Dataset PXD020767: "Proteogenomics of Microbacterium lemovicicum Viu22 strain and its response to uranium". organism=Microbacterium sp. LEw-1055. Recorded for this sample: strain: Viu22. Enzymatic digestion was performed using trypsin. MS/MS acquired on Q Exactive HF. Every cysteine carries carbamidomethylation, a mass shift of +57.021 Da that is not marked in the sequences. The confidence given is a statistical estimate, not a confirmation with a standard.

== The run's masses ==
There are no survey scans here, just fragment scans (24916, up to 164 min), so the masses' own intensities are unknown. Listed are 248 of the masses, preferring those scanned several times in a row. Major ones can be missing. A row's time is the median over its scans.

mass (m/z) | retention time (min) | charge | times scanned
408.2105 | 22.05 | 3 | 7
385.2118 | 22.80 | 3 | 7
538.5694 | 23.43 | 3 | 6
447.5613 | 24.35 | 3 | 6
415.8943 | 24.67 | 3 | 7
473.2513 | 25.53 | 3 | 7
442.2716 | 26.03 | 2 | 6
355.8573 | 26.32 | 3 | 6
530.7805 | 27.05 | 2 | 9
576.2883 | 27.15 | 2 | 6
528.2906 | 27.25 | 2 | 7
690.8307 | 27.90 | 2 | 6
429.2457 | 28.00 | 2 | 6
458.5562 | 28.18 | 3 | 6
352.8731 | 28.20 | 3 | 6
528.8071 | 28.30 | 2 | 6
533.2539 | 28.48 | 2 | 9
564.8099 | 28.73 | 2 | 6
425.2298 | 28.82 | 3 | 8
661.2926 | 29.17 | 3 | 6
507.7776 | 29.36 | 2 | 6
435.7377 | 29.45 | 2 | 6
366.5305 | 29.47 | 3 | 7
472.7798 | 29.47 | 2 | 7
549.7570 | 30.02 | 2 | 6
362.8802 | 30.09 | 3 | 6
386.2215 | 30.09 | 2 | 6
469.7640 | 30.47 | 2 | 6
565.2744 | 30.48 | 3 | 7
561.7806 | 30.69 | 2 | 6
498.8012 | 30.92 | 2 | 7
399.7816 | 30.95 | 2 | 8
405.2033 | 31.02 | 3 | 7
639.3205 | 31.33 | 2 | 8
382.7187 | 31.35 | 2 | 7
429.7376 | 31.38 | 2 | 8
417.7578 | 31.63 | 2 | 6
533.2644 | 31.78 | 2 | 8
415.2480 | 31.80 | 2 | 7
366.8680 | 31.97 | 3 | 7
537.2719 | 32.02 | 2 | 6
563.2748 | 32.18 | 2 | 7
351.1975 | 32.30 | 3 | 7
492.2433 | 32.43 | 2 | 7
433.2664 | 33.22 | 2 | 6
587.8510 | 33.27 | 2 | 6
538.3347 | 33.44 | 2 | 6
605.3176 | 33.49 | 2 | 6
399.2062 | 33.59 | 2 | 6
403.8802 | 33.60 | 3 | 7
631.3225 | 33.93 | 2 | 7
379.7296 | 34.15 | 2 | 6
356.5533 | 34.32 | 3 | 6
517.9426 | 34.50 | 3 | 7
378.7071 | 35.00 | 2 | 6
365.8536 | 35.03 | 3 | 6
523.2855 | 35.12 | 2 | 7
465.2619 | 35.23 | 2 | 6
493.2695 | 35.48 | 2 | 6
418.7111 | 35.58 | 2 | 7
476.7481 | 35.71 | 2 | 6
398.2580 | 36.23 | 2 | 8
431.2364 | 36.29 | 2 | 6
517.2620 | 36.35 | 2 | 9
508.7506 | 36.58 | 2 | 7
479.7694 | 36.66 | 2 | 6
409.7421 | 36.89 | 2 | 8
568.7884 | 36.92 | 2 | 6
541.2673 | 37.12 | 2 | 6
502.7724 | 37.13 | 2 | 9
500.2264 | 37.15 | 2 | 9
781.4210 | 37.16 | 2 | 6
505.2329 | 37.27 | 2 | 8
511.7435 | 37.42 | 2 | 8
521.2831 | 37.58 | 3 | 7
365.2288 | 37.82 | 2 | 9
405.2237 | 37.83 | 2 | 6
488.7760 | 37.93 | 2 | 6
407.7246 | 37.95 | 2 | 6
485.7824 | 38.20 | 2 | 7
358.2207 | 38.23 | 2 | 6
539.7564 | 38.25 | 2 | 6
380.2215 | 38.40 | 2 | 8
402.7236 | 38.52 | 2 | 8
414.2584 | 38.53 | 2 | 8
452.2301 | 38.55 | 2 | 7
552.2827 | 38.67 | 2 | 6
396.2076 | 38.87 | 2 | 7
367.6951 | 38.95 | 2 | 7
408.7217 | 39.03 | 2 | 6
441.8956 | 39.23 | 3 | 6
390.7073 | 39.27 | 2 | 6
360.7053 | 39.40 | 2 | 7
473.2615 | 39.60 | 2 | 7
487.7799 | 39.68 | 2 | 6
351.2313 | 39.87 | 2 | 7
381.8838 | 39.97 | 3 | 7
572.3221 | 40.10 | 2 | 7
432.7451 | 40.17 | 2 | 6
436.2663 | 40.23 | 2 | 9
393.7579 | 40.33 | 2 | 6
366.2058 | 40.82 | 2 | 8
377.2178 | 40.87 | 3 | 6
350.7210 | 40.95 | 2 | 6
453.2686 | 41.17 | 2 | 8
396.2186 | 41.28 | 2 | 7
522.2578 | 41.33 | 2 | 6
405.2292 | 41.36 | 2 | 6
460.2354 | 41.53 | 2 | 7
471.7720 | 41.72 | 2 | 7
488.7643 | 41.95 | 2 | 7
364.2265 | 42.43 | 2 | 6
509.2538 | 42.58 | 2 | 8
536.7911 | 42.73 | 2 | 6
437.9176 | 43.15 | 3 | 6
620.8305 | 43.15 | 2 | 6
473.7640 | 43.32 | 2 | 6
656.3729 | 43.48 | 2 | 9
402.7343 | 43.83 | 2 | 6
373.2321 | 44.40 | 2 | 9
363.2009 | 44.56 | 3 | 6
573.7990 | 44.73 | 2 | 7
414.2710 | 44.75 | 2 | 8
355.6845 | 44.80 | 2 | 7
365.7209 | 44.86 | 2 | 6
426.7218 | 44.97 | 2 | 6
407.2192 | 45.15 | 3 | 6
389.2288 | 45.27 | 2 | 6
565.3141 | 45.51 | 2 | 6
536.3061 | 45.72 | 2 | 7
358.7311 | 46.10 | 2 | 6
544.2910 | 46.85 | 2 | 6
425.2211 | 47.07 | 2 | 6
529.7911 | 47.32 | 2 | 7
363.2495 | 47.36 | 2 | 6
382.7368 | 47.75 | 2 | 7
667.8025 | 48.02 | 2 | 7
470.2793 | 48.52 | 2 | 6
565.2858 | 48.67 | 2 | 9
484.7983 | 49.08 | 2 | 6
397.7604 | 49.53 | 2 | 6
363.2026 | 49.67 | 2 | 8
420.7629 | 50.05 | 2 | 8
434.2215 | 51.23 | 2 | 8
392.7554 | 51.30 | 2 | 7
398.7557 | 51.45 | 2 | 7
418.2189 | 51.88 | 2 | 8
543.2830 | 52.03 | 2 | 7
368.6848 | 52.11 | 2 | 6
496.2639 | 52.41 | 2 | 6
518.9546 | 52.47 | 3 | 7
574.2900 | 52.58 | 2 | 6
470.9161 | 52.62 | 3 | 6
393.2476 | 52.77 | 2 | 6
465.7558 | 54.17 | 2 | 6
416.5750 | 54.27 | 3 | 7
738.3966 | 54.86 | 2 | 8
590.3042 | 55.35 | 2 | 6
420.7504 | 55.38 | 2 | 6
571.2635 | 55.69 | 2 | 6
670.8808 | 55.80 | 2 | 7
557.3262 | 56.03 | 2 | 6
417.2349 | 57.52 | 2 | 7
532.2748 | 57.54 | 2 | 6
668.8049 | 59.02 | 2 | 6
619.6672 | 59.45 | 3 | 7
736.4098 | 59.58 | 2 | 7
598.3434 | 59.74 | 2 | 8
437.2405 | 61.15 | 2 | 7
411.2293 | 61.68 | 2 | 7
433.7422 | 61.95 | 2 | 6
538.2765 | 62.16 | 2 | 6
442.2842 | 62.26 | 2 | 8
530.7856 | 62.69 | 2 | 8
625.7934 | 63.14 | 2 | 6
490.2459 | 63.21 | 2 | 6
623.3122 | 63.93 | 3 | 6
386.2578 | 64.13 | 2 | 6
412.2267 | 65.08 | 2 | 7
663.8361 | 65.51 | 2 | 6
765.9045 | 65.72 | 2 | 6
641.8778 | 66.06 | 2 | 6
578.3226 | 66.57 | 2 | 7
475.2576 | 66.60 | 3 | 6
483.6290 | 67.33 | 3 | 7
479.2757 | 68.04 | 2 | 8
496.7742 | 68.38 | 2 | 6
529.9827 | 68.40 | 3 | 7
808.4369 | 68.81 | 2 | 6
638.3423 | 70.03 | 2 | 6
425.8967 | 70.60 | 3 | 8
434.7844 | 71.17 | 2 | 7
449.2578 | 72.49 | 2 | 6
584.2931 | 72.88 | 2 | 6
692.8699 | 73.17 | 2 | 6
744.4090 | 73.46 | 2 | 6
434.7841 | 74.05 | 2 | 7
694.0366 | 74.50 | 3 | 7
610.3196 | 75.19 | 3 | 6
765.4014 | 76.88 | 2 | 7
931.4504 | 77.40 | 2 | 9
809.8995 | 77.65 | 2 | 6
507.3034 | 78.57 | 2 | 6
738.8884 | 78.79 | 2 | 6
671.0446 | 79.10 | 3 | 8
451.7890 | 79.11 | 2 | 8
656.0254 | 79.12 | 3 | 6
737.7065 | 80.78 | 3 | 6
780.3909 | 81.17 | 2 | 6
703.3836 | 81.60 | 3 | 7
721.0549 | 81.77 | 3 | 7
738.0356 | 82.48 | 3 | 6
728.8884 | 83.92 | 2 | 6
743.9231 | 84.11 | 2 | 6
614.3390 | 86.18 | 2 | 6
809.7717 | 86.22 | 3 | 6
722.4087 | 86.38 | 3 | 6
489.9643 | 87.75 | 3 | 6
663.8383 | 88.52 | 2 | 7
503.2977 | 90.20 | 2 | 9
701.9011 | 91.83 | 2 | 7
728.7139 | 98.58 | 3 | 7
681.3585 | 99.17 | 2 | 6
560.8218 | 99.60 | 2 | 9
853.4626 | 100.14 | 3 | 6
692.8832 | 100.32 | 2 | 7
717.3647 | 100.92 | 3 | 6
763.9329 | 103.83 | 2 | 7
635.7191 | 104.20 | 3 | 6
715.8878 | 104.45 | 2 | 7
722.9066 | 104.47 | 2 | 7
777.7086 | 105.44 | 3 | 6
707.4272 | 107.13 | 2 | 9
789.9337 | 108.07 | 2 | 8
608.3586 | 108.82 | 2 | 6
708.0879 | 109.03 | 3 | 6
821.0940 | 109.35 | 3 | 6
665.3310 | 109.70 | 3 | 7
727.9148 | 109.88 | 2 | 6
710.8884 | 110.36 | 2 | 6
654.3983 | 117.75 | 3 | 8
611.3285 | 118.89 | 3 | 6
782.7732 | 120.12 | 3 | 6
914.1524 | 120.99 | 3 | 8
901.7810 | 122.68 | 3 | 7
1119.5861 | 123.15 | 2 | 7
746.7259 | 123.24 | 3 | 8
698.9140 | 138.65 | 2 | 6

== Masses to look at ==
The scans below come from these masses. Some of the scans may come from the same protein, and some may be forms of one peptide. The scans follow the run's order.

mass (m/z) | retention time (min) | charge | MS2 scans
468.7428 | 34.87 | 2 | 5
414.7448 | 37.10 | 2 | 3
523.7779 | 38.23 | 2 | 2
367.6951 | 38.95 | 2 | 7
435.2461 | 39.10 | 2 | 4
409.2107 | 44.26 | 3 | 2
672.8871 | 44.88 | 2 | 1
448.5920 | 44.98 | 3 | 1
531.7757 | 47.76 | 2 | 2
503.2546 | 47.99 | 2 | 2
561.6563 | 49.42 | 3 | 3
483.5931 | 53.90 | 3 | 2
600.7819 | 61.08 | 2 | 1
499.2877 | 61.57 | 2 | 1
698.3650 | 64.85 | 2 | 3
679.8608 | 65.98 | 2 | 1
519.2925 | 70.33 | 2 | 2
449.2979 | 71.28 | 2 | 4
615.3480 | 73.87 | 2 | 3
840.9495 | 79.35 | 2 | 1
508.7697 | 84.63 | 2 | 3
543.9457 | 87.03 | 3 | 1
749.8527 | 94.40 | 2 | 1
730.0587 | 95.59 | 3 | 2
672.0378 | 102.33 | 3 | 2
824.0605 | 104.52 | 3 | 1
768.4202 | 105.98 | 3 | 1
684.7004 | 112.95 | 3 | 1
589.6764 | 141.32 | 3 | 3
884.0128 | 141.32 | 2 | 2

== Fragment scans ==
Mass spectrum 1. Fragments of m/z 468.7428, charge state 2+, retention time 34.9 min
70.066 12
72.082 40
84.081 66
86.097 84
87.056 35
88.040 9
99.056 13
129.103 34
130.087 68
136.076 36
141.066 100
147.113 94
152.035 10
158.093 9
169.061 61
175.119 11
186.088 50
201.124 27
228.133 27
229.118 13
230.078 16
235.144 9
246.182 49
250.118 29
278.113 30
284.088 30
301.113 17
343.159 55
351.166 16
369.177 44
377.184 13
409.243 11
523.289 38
Peaks accounted for: 147.113 [y1+ +K], 246.182 [y2+ +V], 409.243 [y3+ +Y], 523.289 [y4+ +N], 186.088 [b2+ +AN], 301.113 [b3+ +D], 129.103 [y1-H2O+], 130.087 [y1-NH3+], 169.061 [b2-NH3+], 284.088 [b3-NH3+], 158.093 [a2+], 201.124 [int(DL-CO)], 228.133 [int(LN)], 229.118 [int(DL)], 230.078 [int(ND)], 250.118 [int(NY-CO)], 278.113 [int(NY)], 343.159 [int(NDL)], 377.184 [int(NYV)], 72.082 [imm(V)], 84.081 [imm(K-NH3)], 86.097 [imm(L/I)], 87.056 [imm(N)], 88.040 [imm(D)], 136.076 [imm(Y)]
What it could be:
1. ANDLNYVK [0.99]

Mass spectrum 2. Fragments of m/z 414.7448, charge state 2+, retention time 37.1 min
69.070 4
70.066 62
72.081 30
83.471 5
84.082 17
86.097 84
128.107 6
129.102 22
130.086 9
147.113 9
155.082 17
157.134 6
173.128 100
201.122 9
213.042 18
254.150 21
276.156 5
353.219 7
Peaks accounted for: 147.113 [y1+ +K], 276.156 [y2+ +E], 201.122 [b2+ +SI], 129.102 [y1-H2O+], 130.086 [y1-NH3+], 173.128 [a2+], 155.082 [int(PG)], 254.150 [int(PGV)], 353.219 [int(PGVV)], 70.066 [imm(P)], 72.081 [imm(V)], 84.082 [imm(K-NH3)], 86.097 [imm(L/I)]
What it could be:
1. SIPGVVEK [0.90]

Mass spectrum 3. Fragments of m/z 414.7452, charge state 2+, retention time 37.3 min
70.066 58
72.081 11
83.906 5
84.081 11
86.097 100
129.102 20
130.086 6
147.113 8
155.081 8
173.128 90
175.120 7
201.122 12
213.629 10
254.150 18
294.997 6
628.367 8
Peaks accounted for: 147.113 [y1+ +K], 628.367 [y6+], 201.122 [b2+ +SI], 129.102 [y1-H2O+], 130.086 [y1-NH3+], 173.128 [a2+], 155.081 [int(PG)], 254.150 [int(PGV)], 70.066 [imm(P)], 72.081 [imm(V)], 84.081 [imm(K-NH3)], 86.097 [imm(L/I)]
What it could be:
1. SIPGVVEK [0.80]
2. something unlisted [0.20]

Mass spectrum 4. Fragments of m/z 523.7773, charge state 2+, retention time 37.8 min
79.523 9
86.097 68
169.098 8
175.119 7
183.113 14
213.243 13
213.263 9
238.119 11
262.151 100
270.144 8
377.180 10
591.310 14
Peaks accounted for: 175.119 [y1+ +R], 262.151 [y2+ +S], 377.180 [y3+ +D], 86.097 [imm(L/I)]
What it could be:
1. IVDATGIDSR [0.60]
2. something unlisted [0.40]

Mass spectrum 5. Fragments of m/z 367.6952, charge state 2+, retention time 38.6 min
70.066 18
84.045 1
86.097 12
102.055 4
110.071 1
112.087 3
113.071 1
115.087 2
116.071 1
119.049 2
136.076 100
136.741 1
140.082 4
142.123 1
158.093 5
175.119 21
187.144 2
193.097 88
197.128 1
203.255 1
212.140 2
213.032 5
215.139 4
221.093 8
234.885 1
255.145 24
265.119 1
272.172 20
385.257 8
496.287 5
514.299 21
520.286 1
Peaks accounted for: none made
What it could be: none found

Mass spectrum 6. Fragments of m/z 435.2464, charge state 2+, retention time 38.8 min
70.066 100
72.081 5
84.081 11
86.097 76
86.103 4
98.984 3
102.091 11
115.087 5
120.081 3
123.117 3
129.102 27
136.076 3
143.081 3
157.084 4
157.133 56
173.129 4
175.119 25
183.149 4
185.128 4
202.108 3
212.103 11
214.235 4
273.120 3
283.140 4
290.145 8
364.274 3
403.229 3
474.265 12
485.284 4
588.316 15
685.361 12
Peaks accounted for: 175.119 [y1+ +R], 290.145 [y2+ +D], 403.229 [y3+ +I], 474.265 [y4+ +A], 685.361 [y6+ +PN], 185.128 [b2+ +AL], 273.120 [y2-NH3+], 157.133 [a2+], 212.103 [int(PN)], 283.140 [int(PNA)], 70.066 [imm(P)], 86.097 [imm(L/I)]
What it could be:
1. ALPNAIDR [0.99]

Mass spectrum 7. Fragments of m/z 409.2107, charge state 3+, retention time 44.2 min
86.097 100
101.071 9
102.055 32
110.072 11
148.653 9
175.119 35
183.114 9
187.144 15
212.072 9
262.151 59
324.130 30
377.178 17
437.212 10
Peaks accounted for: 175.119 [y1+ +R], 262.151 [y2+ +S], 377.178 [y3+ +D], 324.130 [b3+ +GHE], 437.212 [b4+ +L], 86.097 [imm(L/I)], 102.055 [imm(E)], 110.072 [imm(H)]
What it could be:
1. GHELLAEVDSR [0.99]

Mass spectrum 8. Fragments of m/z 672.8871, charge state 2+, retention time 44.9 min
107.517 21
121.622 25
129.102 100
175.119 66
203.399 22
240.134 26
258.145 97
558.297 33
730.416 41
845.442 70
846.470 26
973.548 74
Peaks accounted for: 175.119 [y1+ +R], 730.416 [y8+], 845.442 [y9+ +D], 973.548 [y10+ +K], 258.145 [b3+ +SGI], 240.134 [b3-H2O+]
What it could be:
1. SGIIKDGAAVVSAR selected as M+1 [0.90]

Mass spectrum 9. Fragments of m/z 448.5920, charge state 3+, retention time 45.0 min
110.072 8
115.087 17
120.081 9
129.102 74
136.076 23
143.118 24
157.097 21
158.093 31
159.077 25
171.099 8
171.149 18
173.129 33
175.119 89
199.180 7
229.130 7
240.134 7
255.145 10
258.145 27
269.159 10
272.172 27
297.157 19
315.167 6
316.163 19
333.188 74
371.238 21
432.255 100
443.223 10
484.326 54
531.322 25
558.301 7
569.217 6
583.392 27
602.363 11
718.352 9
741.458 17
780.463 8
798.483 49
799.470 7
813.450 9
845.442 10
Peaks accounted for: 175.119 [y1+ +R], 333.188 [y3+ +SA], 432.255 [y4+ +V], 531.322 [y5+ +V], 602.363 [y6+ +A], 845.442 [y9+ +DGA], 258.145 [b3+ +SGI], 813.450 [b9+], 158.093 [y1-NH3+], 229.130 [y2-NH3+], 316.163 [y3-NH3+], 240.134 [b3-H2O+], 159.077 [int(SA)]
What it could be:
1. SGIIKDGAAVVSAR [0.99]
Looks chimeric with: VGGTVLVPR, 2+, precursor 449.28. Ions: 157.097 [b2+], 272.172 [y2+], 315.167 [b4+], 371.238 [y3+], 484.326 [y4+], 583.392 [y5+], 741.458 [y7+], 798.483 [y8+]

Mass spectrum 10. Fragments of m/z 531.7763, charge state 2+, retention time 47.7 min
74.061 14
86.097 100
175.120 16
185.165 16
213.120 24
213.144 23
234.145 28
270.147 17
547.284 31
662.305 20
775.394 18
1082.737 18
Peaks accounted for: 175.120 [y1+ +R], 547.284 [y5+], 662.305 [y6+ +D], 775.394 [y7+ +L], 270.147 [b3-H2O+], 74.061 [a1+], 86.097 [imm(L/I)]
What it could be:
1. TSVLDGVSER [0.90]

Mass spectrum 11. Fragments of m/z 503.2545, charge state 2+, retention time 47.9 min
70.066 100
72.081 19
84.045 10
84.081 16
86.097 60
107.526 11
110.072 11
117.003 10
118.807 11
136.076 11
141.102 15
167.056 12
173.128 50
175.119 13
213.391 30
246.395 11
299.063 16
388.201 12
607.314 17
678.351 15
Peaks accounted for: 175.119 [y1+ +R], 607.314 [y5+], 678.351 [y6+ +A], 388.201 [y7++ +P], 70.066 [imm(P)], 72.081 [imm(V)], 84.045 [imm(E-H2O)]
What it could be:
1. ETPAFEVGR [0.99]

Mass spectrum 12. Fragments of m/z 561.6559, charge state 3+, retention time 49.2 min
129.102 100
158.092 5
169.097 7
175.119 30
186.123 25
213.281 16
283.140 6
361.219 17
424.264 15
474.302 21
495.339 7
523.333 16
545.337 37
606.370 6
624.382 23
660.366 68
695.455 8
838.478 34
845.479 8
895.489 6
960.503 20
Peaks accounted for: 175.119 [y1+ +R], 361.219 [y3+ +SV], 474.302 [y4+ +I], 545.337 [y5+ +A], 660.366 [y6+ +D], 845.479 [y8+ +GK], 960.503 [y9+ +D], 424.264 [b4+], 523.333 [b5+ +V], 624.382 [b6+ +T], 838.478 [b8+ +VD], 895.489 [b9+ +G], 158.092 [y1-NH3+], 606.370 [b6-H2O+], 495.339 [a5+], 186.123 [int(GK)]
What it could be:
1. RPGIVTVDGKDAISVR [0.99]

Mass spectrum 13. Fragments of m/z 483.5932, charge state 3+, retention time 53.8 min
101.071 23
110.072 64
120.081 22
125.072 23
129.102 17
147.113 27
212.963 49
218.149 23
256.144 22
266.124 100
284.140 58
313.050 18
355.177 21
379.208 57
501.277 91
Peaks accounted for: 147.113 [y1+ +K], 218.149 [y2+ +A], 501.277 [y4+ +PW], 266.124 [b3+ +AGH], 379.208 [b4+ +I], 129.102 [y1-H2O+], 101.071 [a2+], 256.144 [int(PW-CO)], 284.140 [int(PW)], 355.177 [int(PWA)], 110.072 [imm(H)]
What it could be:
1. AGHIPSAQSVPWAK [0.90]

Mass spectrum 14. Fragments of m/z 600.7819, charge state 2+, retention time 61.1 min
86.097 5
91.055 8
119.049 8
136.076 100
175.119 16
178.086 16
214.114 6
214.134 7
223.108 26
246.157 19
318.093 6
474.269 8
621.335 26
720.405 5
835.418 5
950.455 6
Peaks accounted for: 175.119 [y1+ +R], 246.157 [y2+ +A], 474.269 [y4+ +VE], 621.335 [y5+ +F], 720.405 [y6+ +V], 835.418 [y7+ +D], 950.455 [y8+ +D], 223.108 [a2+], 318.093 [int(SDD)], 136.076 [imm(Y)]
What it could be:
1. YSDDVFVEAR [0.99]

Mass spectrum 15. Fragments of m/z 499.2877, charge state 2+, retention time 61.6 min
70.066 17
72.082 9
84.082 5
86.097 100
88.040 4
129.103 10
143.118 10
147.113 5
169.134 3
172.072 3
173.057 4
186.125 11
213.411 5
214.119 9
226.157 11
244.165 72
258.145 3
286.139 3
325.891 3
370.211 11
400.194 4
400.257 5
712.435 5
Peaks accounted for: 147.113 [y1+ +K], 244.165 [y2+ +P], 400.257 [y4+ +GV], 712.435 [y7+ +NVV], 173.057 [b2+ +DG], 286.139 [b3+ +I], 129.103 [y1-H2O+], 226.157 [y2-H2O+], 88.040 [a1+], 258.145 [a3+], 186.125 [int(NV-CO)], 214.119 [int(NV)], 370.211 [int(NVVG)], 70.066 [imm(P)], 72.082 [imm(V)], 84.082 [imm(K-NH3)], 86.097 [imm(L/I)]
What it could be:
1. DGINVVGVPK [0.99]

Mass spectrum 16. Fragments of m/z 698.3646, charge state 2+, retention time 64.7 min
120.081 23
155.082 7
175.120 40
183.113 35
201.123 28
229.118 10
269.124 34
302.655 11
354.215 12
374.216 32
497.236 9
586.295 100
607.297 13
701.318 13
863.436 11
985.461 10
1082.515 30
Peaks accounted for: 175.120 [y1+ +R], 374.216 [y3+ +QA], 586.295 [y5+ +PD], 701.318 [y6+ +D], 985.461 [y9+ +GNI], 1082.515 [y10+ +P], 201.123 [b2+ +VT], 183.113 [b2-H2O+], 155.082 [int(PG)], 229.118 [int(ID)], 269.124 [int(PGN)], 497.236 [int(PGNID)]
What it could be:
1. VTLPGNIDPDQAR [0.99]

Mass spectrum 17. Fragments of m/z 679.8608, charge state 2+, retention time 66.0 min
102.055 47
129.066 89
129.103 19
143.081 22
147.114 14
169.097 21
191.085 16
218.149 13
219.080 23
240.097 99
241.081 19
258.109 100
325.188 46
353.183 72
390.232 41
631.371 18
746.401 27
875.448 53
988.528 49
Peaks accounted for: 147.114 [y1+ +K], 218.149 [y2+ +A], 390.232 [y4+ +TA], 631.371 [y7+ +AGL], 746.401 [y8+ +D], 875.448 [y9+ +E], 988.528 [y10+ +L], 258.109 [b2+ +EQ], 129.103 [y1-H2O+], 240.097 [b2-H2O+], 241.081 [b2-NH3+], 353.183 [b3-H2O+], 102.055 [a1+], 129.066 [int(AG)], 143.081 [int(AA)]
What it could be:
1. EQILEDAGLTAAK [0.99]

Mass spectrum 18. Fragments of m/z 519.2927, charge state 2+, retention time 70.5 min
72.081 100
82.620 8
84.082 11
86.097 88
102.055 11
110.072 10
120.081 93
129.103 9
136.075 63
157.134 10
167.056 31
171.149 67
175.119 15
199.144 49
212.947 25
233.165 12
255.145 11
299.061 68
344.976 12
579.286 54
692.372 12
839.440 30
Peaks accounted for: 175.119 [y1+ +R], 579.286 [y5+], 692.372 [y6+ +L], 839.440 [y7+ +F], 199.144 [b2+ +VV], 255.145 [y2-NH3+], 171.149 [a2+], 72.081 [imm(V)], 86.097 [imm(L/I)], 120.081 [imm(F)], 136.075 [imm(Y)]
What it could be:
1. VVFLGSYPR [0.99]

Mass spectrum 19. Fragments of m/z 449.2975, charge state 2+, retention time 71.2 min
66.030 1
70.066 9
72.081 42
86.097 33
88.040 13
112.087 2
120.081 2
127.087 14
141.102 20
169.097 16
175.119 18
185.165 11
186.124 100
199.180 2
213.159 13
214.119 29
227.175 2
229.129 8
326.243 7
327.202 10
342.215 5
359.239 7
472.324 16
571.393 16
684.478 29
Peaks accounted for: 175.119 [y1+ +R], 359.239 [y3+ +IA], 472.324 [y4+ +I], 571.393 [y5+ +V], 684.478 [y6+ +L], 214.119 [b2+ +NV], 327.202 [b3+ +L], 229.129 [y2-NH3+], 342.215 [y3-NH3+], 186.124 [a2+], 185.165 [int(VL-CO)], 199.180 [int(II-CO)], 213.159 [int(VL)], 227.175 [int(II)], 326.243 [int(LVI)], 72.081 [imm(V)], 86.097 [imm(L/I)], 112.087 [imm(R-NH3)]
What it could be:
1. NVLVIIAR [0.99]

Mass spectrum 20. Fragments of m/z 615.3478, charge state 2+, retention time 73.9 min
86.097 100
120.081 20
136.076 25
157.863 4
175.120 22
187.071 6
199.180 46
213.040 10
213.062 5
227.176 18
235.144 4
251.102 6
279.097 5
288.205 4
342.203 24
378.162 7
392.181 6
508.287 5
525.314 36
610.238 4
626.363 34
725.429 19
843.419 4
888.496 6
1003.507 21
Peaks accounted for: 175.120 [y1+ +R], 525.314 [y5+], 626.363 [y6+ +T], 725.429 [y7+ +V], 888.496 [y8+ +Y], 227.176 [b2+ +LL], 342.203 [b3+ +D], 508.287 [y5-NH3+], 199.180 [a2+], 251.102 [int(DY-CO)], 279.097 [int(DY)], 392.181 [int(LDY)], 86.097 [imm(L/I)], 136.076 [imm(Y)]
What it could be:
1. LLDYVTPPGVR [0.99]

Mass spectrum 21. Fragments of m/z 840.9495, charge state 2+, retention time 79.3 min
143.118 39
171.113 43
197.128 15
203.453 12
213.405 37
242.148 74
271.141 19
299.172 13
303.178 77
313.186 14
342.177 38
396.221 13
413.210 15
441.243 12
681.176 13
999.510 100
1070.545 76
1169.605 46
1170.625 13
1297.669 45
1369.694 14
Peaks accounted for: 303.178 [y3+ +ARG], 999.510 [y9+], 1070.545 [y10+ +A], 1169.605 [y11+ +V], 1297.669 [y13+ +GA], 171.113 [b2+ +AV], 242.148 [b3+ +A], 313.186 [b4+ +A], 441.243 [b6+ +AG], 143.118 [a2+], 271.141 [int(AAAG)], 299.172 [int(AGAV)]
What it could be:
1. AVAAAGAVAPLIEEDARG [0.99]

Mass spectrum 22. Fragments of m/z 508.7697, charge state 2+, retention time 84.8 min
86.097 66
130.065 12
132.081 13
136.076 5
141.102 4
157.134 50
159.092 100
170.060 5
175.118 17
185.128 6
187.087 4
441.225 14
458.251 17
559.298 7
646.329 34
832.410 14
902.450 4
Peaks accounted for: 175.118 [y1+ +R], 458.251 [y3+ +PW], 646.329 [y5+ +ST], 832.410 [y6+ +W], 185.128 [b2+ +AL], 441.225 [y3-NH3+], 157.134 [a2+], 86.097 [imm(L/I)], 159.092 [imm(W)]
What it could be:
1. ALWSTPWR [0.99]

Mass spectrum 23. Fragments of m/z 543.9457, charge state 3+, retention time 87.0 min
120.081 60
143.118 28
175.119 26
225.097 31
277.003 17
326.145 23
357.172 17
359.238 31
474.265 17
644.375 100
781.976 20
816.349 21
Peaks accounted for: 175.119 [y1+ +R], 359.238 [y3+ +AL], 474.265 [y4+ +D], 644.375 [y6+ +GI], 225.097 [b2+ +SH], 326.145 [b3+ +T], 816.349 [b7+], 120.081 [imm(F)]
What it could be:
1. SHTLDFDAVGIDALR [0.99]

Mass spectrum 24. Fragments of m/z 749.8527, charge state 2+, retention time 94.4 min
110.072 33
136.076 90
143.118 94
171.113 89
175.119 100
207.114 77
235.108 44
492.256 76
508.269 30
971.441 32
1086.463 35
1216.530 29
Peaks accounted for: 175.119 [y1+ +R], 508.269 [y3+ +WF], 971.441 [y8+], 1086.463 [y9+ +D], 171.113 [b2+ +AV], 143.118 [a2+], 136.076 [imm(Y)]
What it could be:
1. AVIEDAGYGDWFR [0.90]

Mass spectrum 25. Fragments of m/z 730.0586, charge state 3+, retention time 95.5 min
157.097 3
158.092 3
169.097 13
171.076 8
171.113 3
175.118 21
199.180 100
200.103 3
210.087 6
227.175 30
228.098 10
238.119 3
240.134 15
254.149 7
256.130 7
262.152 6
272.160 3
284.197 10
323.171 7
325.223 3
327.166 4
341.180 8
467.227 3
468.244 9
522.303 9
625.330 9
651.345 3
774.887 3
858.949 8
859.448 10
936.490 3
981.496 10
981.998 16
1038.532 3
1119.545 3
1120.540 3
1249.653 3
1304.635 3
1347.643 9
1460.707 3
Peaks accounted for: 175.118 [y1+ +R], 262.152 [y2+ +S], 522.303 [y4+ +LF], 651.345 [y5+ +E], 936.490 [y7+ +ER], 1249.653 [y10+ +LAE], 625.330 [y10++], 858.949 [y15++], 981.496 [y18++ +GTS], 227.175 [b2+ +IL], 284.197 [b3+ +G], 158.092 [y1-NH3+], 1119.545 [y9-NH3+], 1347.643 [y11-NH3+], 199.180 [a2+], 169.097 [int(PA)], 171.113 [int(LG)], 238.119 [int(SPA-H2O)], 240.134 [int(PAA)], 254.149 [int(LGT-H2O)], 256.130 [int(SPA)], 272.160 [int(LGT)], 327.166 [int(SPAA)], 468.244 [int(PAAID)], 859.448 [y15++ isotope], 981.998 [y18++ isotope], 1120.540 [y9-NH3+ isotope]
What it could be:
1. ILGTSPAAIDLAEERELFSR [0.90]

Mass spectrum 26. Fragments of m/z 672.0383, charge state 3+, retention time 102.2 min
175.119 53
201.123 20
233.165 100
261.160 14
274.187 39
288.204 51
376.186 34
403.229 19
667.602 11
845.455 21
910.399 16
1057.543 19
Peaks accounted for: 175.119 [y1+ +R], 274.187 [y2+ +V], 403.229 [y3+ +E], 1057.543 [y9+], 261.160 [b2+ +FL], 376.186 [b3+ +D], 233.165 [a2+], 201.123 [int(TV)]
What it could be:
1. FLDLAQRLPELTVDEVR [0.90]

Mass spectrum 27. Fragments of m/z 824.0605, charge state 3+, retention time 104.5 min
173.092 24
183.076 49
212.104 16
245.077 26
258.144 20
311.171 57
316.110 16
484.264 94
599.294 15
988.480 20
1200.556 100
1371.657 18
Peaks accounted for: 484.264 [y4+], 599.294 [y5+ +D], 988.480 [y8+ +EFI], 1200.556 [y10+ +PD], 183.076 [b2-H2O+], 173.092 [a2+], 245.077 [int(DE)]
What it could be:
1. EAGVDTAVDELGLPDEFIDHATR [0.55]
2. EAGVDTAVDELGIPDEFIDHATR [0.05]
3. something unlisted [0.40]
The I/L forms fit the peaks equally well.

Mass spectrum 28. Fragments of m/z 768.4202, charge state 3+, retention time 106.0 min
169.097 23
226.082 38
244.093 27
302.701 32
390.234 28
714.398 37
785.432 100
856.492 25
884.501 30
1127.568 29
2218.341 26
Peaks accounted for: 390.234 [y4+], 714.398 [b6+], 785.432 [b7+ +A], 884.501 [b8+ +V], 169.097 [int(PA)], 226.082 [int(NE-H2O)], 244.093 [int(NE)]
What it could be:
1. RMLAELAVNEPATFASLVATAK [0.60]
2. something unlisted [0.40]

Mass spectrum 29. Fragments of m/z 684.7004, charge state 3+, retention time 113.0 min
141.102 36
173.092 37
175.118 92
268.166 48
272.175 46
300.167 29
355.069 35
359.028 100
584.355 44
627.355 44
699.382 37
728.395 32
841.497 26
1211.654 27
Peaks accounted for: 175.118 [y1+ +R], 584.355 [y5+], 699.382 [y6+ +D], 627.355 [y12++], 300.167 [b2+ +LW], 272.175 [a2+]
What it could be:
1. LWEALGAGAELGALDAQPLR selected as M+1 [0.85]
2. something unlisted [0.15]

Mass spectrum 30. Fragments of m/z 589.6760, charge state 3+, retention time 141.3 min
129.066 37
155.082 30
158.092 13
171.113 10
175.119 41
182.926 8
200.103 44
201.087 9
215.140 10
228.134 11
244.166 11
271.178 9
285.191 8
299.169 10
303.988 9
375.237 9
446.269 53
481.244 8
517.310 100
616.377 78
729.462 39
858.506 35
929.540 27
Peaks accounted for: 175.119 [y1+ +R], 375.237 [y3+ +SL], 446.269 [y4+ +A], 517.310 [y5+ +A], 616.377 [y6+ +V], 729.462 [y7+ +I], 858.506 [y8+ +E], 929.540 [y9+ +A], 129.066 [b2+ +GA], 200.103 [b3+ +A], 158.092 [y1-NH3+], 271.178 [y2-NH3+], 481.244 [b6-NH3+], 171.113 [int(AV)], 201.087 [int(AE)], 228.134 [int(LN)], 299.169 [int(ALN)]
What it could be:
1. GAALNAVQIAEIVAASLR [0.99]

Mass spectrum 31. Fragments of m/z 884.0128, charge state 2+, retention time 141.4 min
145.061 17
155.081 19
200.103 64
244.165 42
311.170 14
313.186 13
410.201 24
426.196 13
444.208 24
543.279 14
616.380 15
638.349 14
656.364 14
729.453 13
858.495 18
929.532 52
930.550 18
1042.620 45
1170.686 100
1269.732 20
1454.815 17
The same neutral mass as scan 30, in a different charge state and at about the same time. Shared peaks include scan 30's b3+, y6+, y7+, y8+ and y9+.
Peaks accounted for: 616.380 [y6+], 729.453 [y7+ +I], 858.495 [y8+ +E], 929.532 [y9+ +A], 1042.620 [y10+ +I], 1170.686 [y11+ +Q], 1269.732 [y12+ +V], 1454.815 [y14+ +NA], 200.103 [b3+ +GAA], 313.186 [b4+ +L], 410.201 [b5-NH3+]
What it could be:
1. GAALNAVQIAEIVAASLR [0.99]

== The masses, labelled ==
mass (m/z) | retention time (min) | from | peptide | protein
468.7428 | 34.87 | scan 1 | ANDLNYVK | -
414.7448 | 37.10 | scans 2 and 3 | SIPGVVEK | lysS
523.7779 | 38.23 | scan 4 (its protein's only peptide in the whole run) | IVDATGIDSR (uncertain) | Peptidase S11 D-alanyl-D-alanine carboxypeptidase A N-terminal domain-containing protein (A0A4Y3QMT5), if the peptide is right (rests on one peptide)
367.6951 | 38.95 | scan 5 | no label | -
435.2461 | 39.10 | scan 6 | ALPNAIDR | -
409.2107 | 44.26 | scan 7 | GHELLAEVDSR | -
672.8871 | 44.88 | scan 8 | SGIIKDGAAVVSAR selected as M+1 | -
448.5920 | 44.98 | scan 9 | SGIIKDGAAVVSAR | -
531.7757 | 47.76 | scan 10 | TSVLDGVSER | -
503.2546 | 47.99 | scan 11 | ETPAFEVGR | -
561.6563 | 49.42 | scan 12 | RPGIVTVDGKDAISVR | -
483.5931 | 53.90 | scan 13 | AGHIPSAQSVPWAK | Sulfurtransferase (A0A147F583)
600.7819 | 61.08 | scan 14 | YSDDVFVEAR | Prephenate dehydratase (A0A4Y3QNK5)
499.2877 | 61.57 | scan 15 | DGINVVGVPK | -
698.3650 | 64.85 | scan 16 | VTLPGNIDPDQAR | -
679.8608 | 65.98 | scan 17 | EQILEDAGLTAAK | -
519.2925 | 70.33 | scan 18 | VVFLGSYPR | a variant or close relative of Prephenate dehydratase (A0A4Y3QNK5)
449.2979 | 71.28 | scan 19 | NVLVIIAR | -
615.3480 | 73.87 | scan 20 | LLDYVTPPGVR | -
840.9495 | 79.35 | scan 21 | AVAAAGAVAPLIEEDARG | -
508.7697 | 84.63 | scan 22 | ALWSTPWR | -
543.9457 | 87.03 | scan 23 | SHTLDFDAVGIDALR | -
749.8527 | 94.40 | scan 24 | AVIEDAGYGDWFR | -
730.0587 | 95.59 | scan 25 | ILGTSPAAIDLAEERELFSR | -
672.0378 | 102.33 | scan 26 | FLDLAQRLPELTVDEVR | -
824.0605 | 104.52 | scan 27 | EAGVDTAVDELGLPDEFIDHATR (uncertain) | dxs2, if the peptide is right
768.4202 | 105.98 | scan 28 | RMLAELAVNEPATFASLVATAK (uncertain) | -
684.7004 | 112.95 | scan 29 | LWEALGAGAELGALDAQPLR selected as M+1 | -
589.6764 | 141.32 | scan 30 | GAALNAVQIAEIVAASLR | -
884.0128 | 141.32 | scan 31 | GAALNAVQIAEIVAASLR | -

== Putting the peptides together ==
- Scans 14 and 18: 2 peptides of Prephenate dehydratase (MTE01_27800, A0A4Y3QNK5, Microbacterium testaceum) or of its close relatives.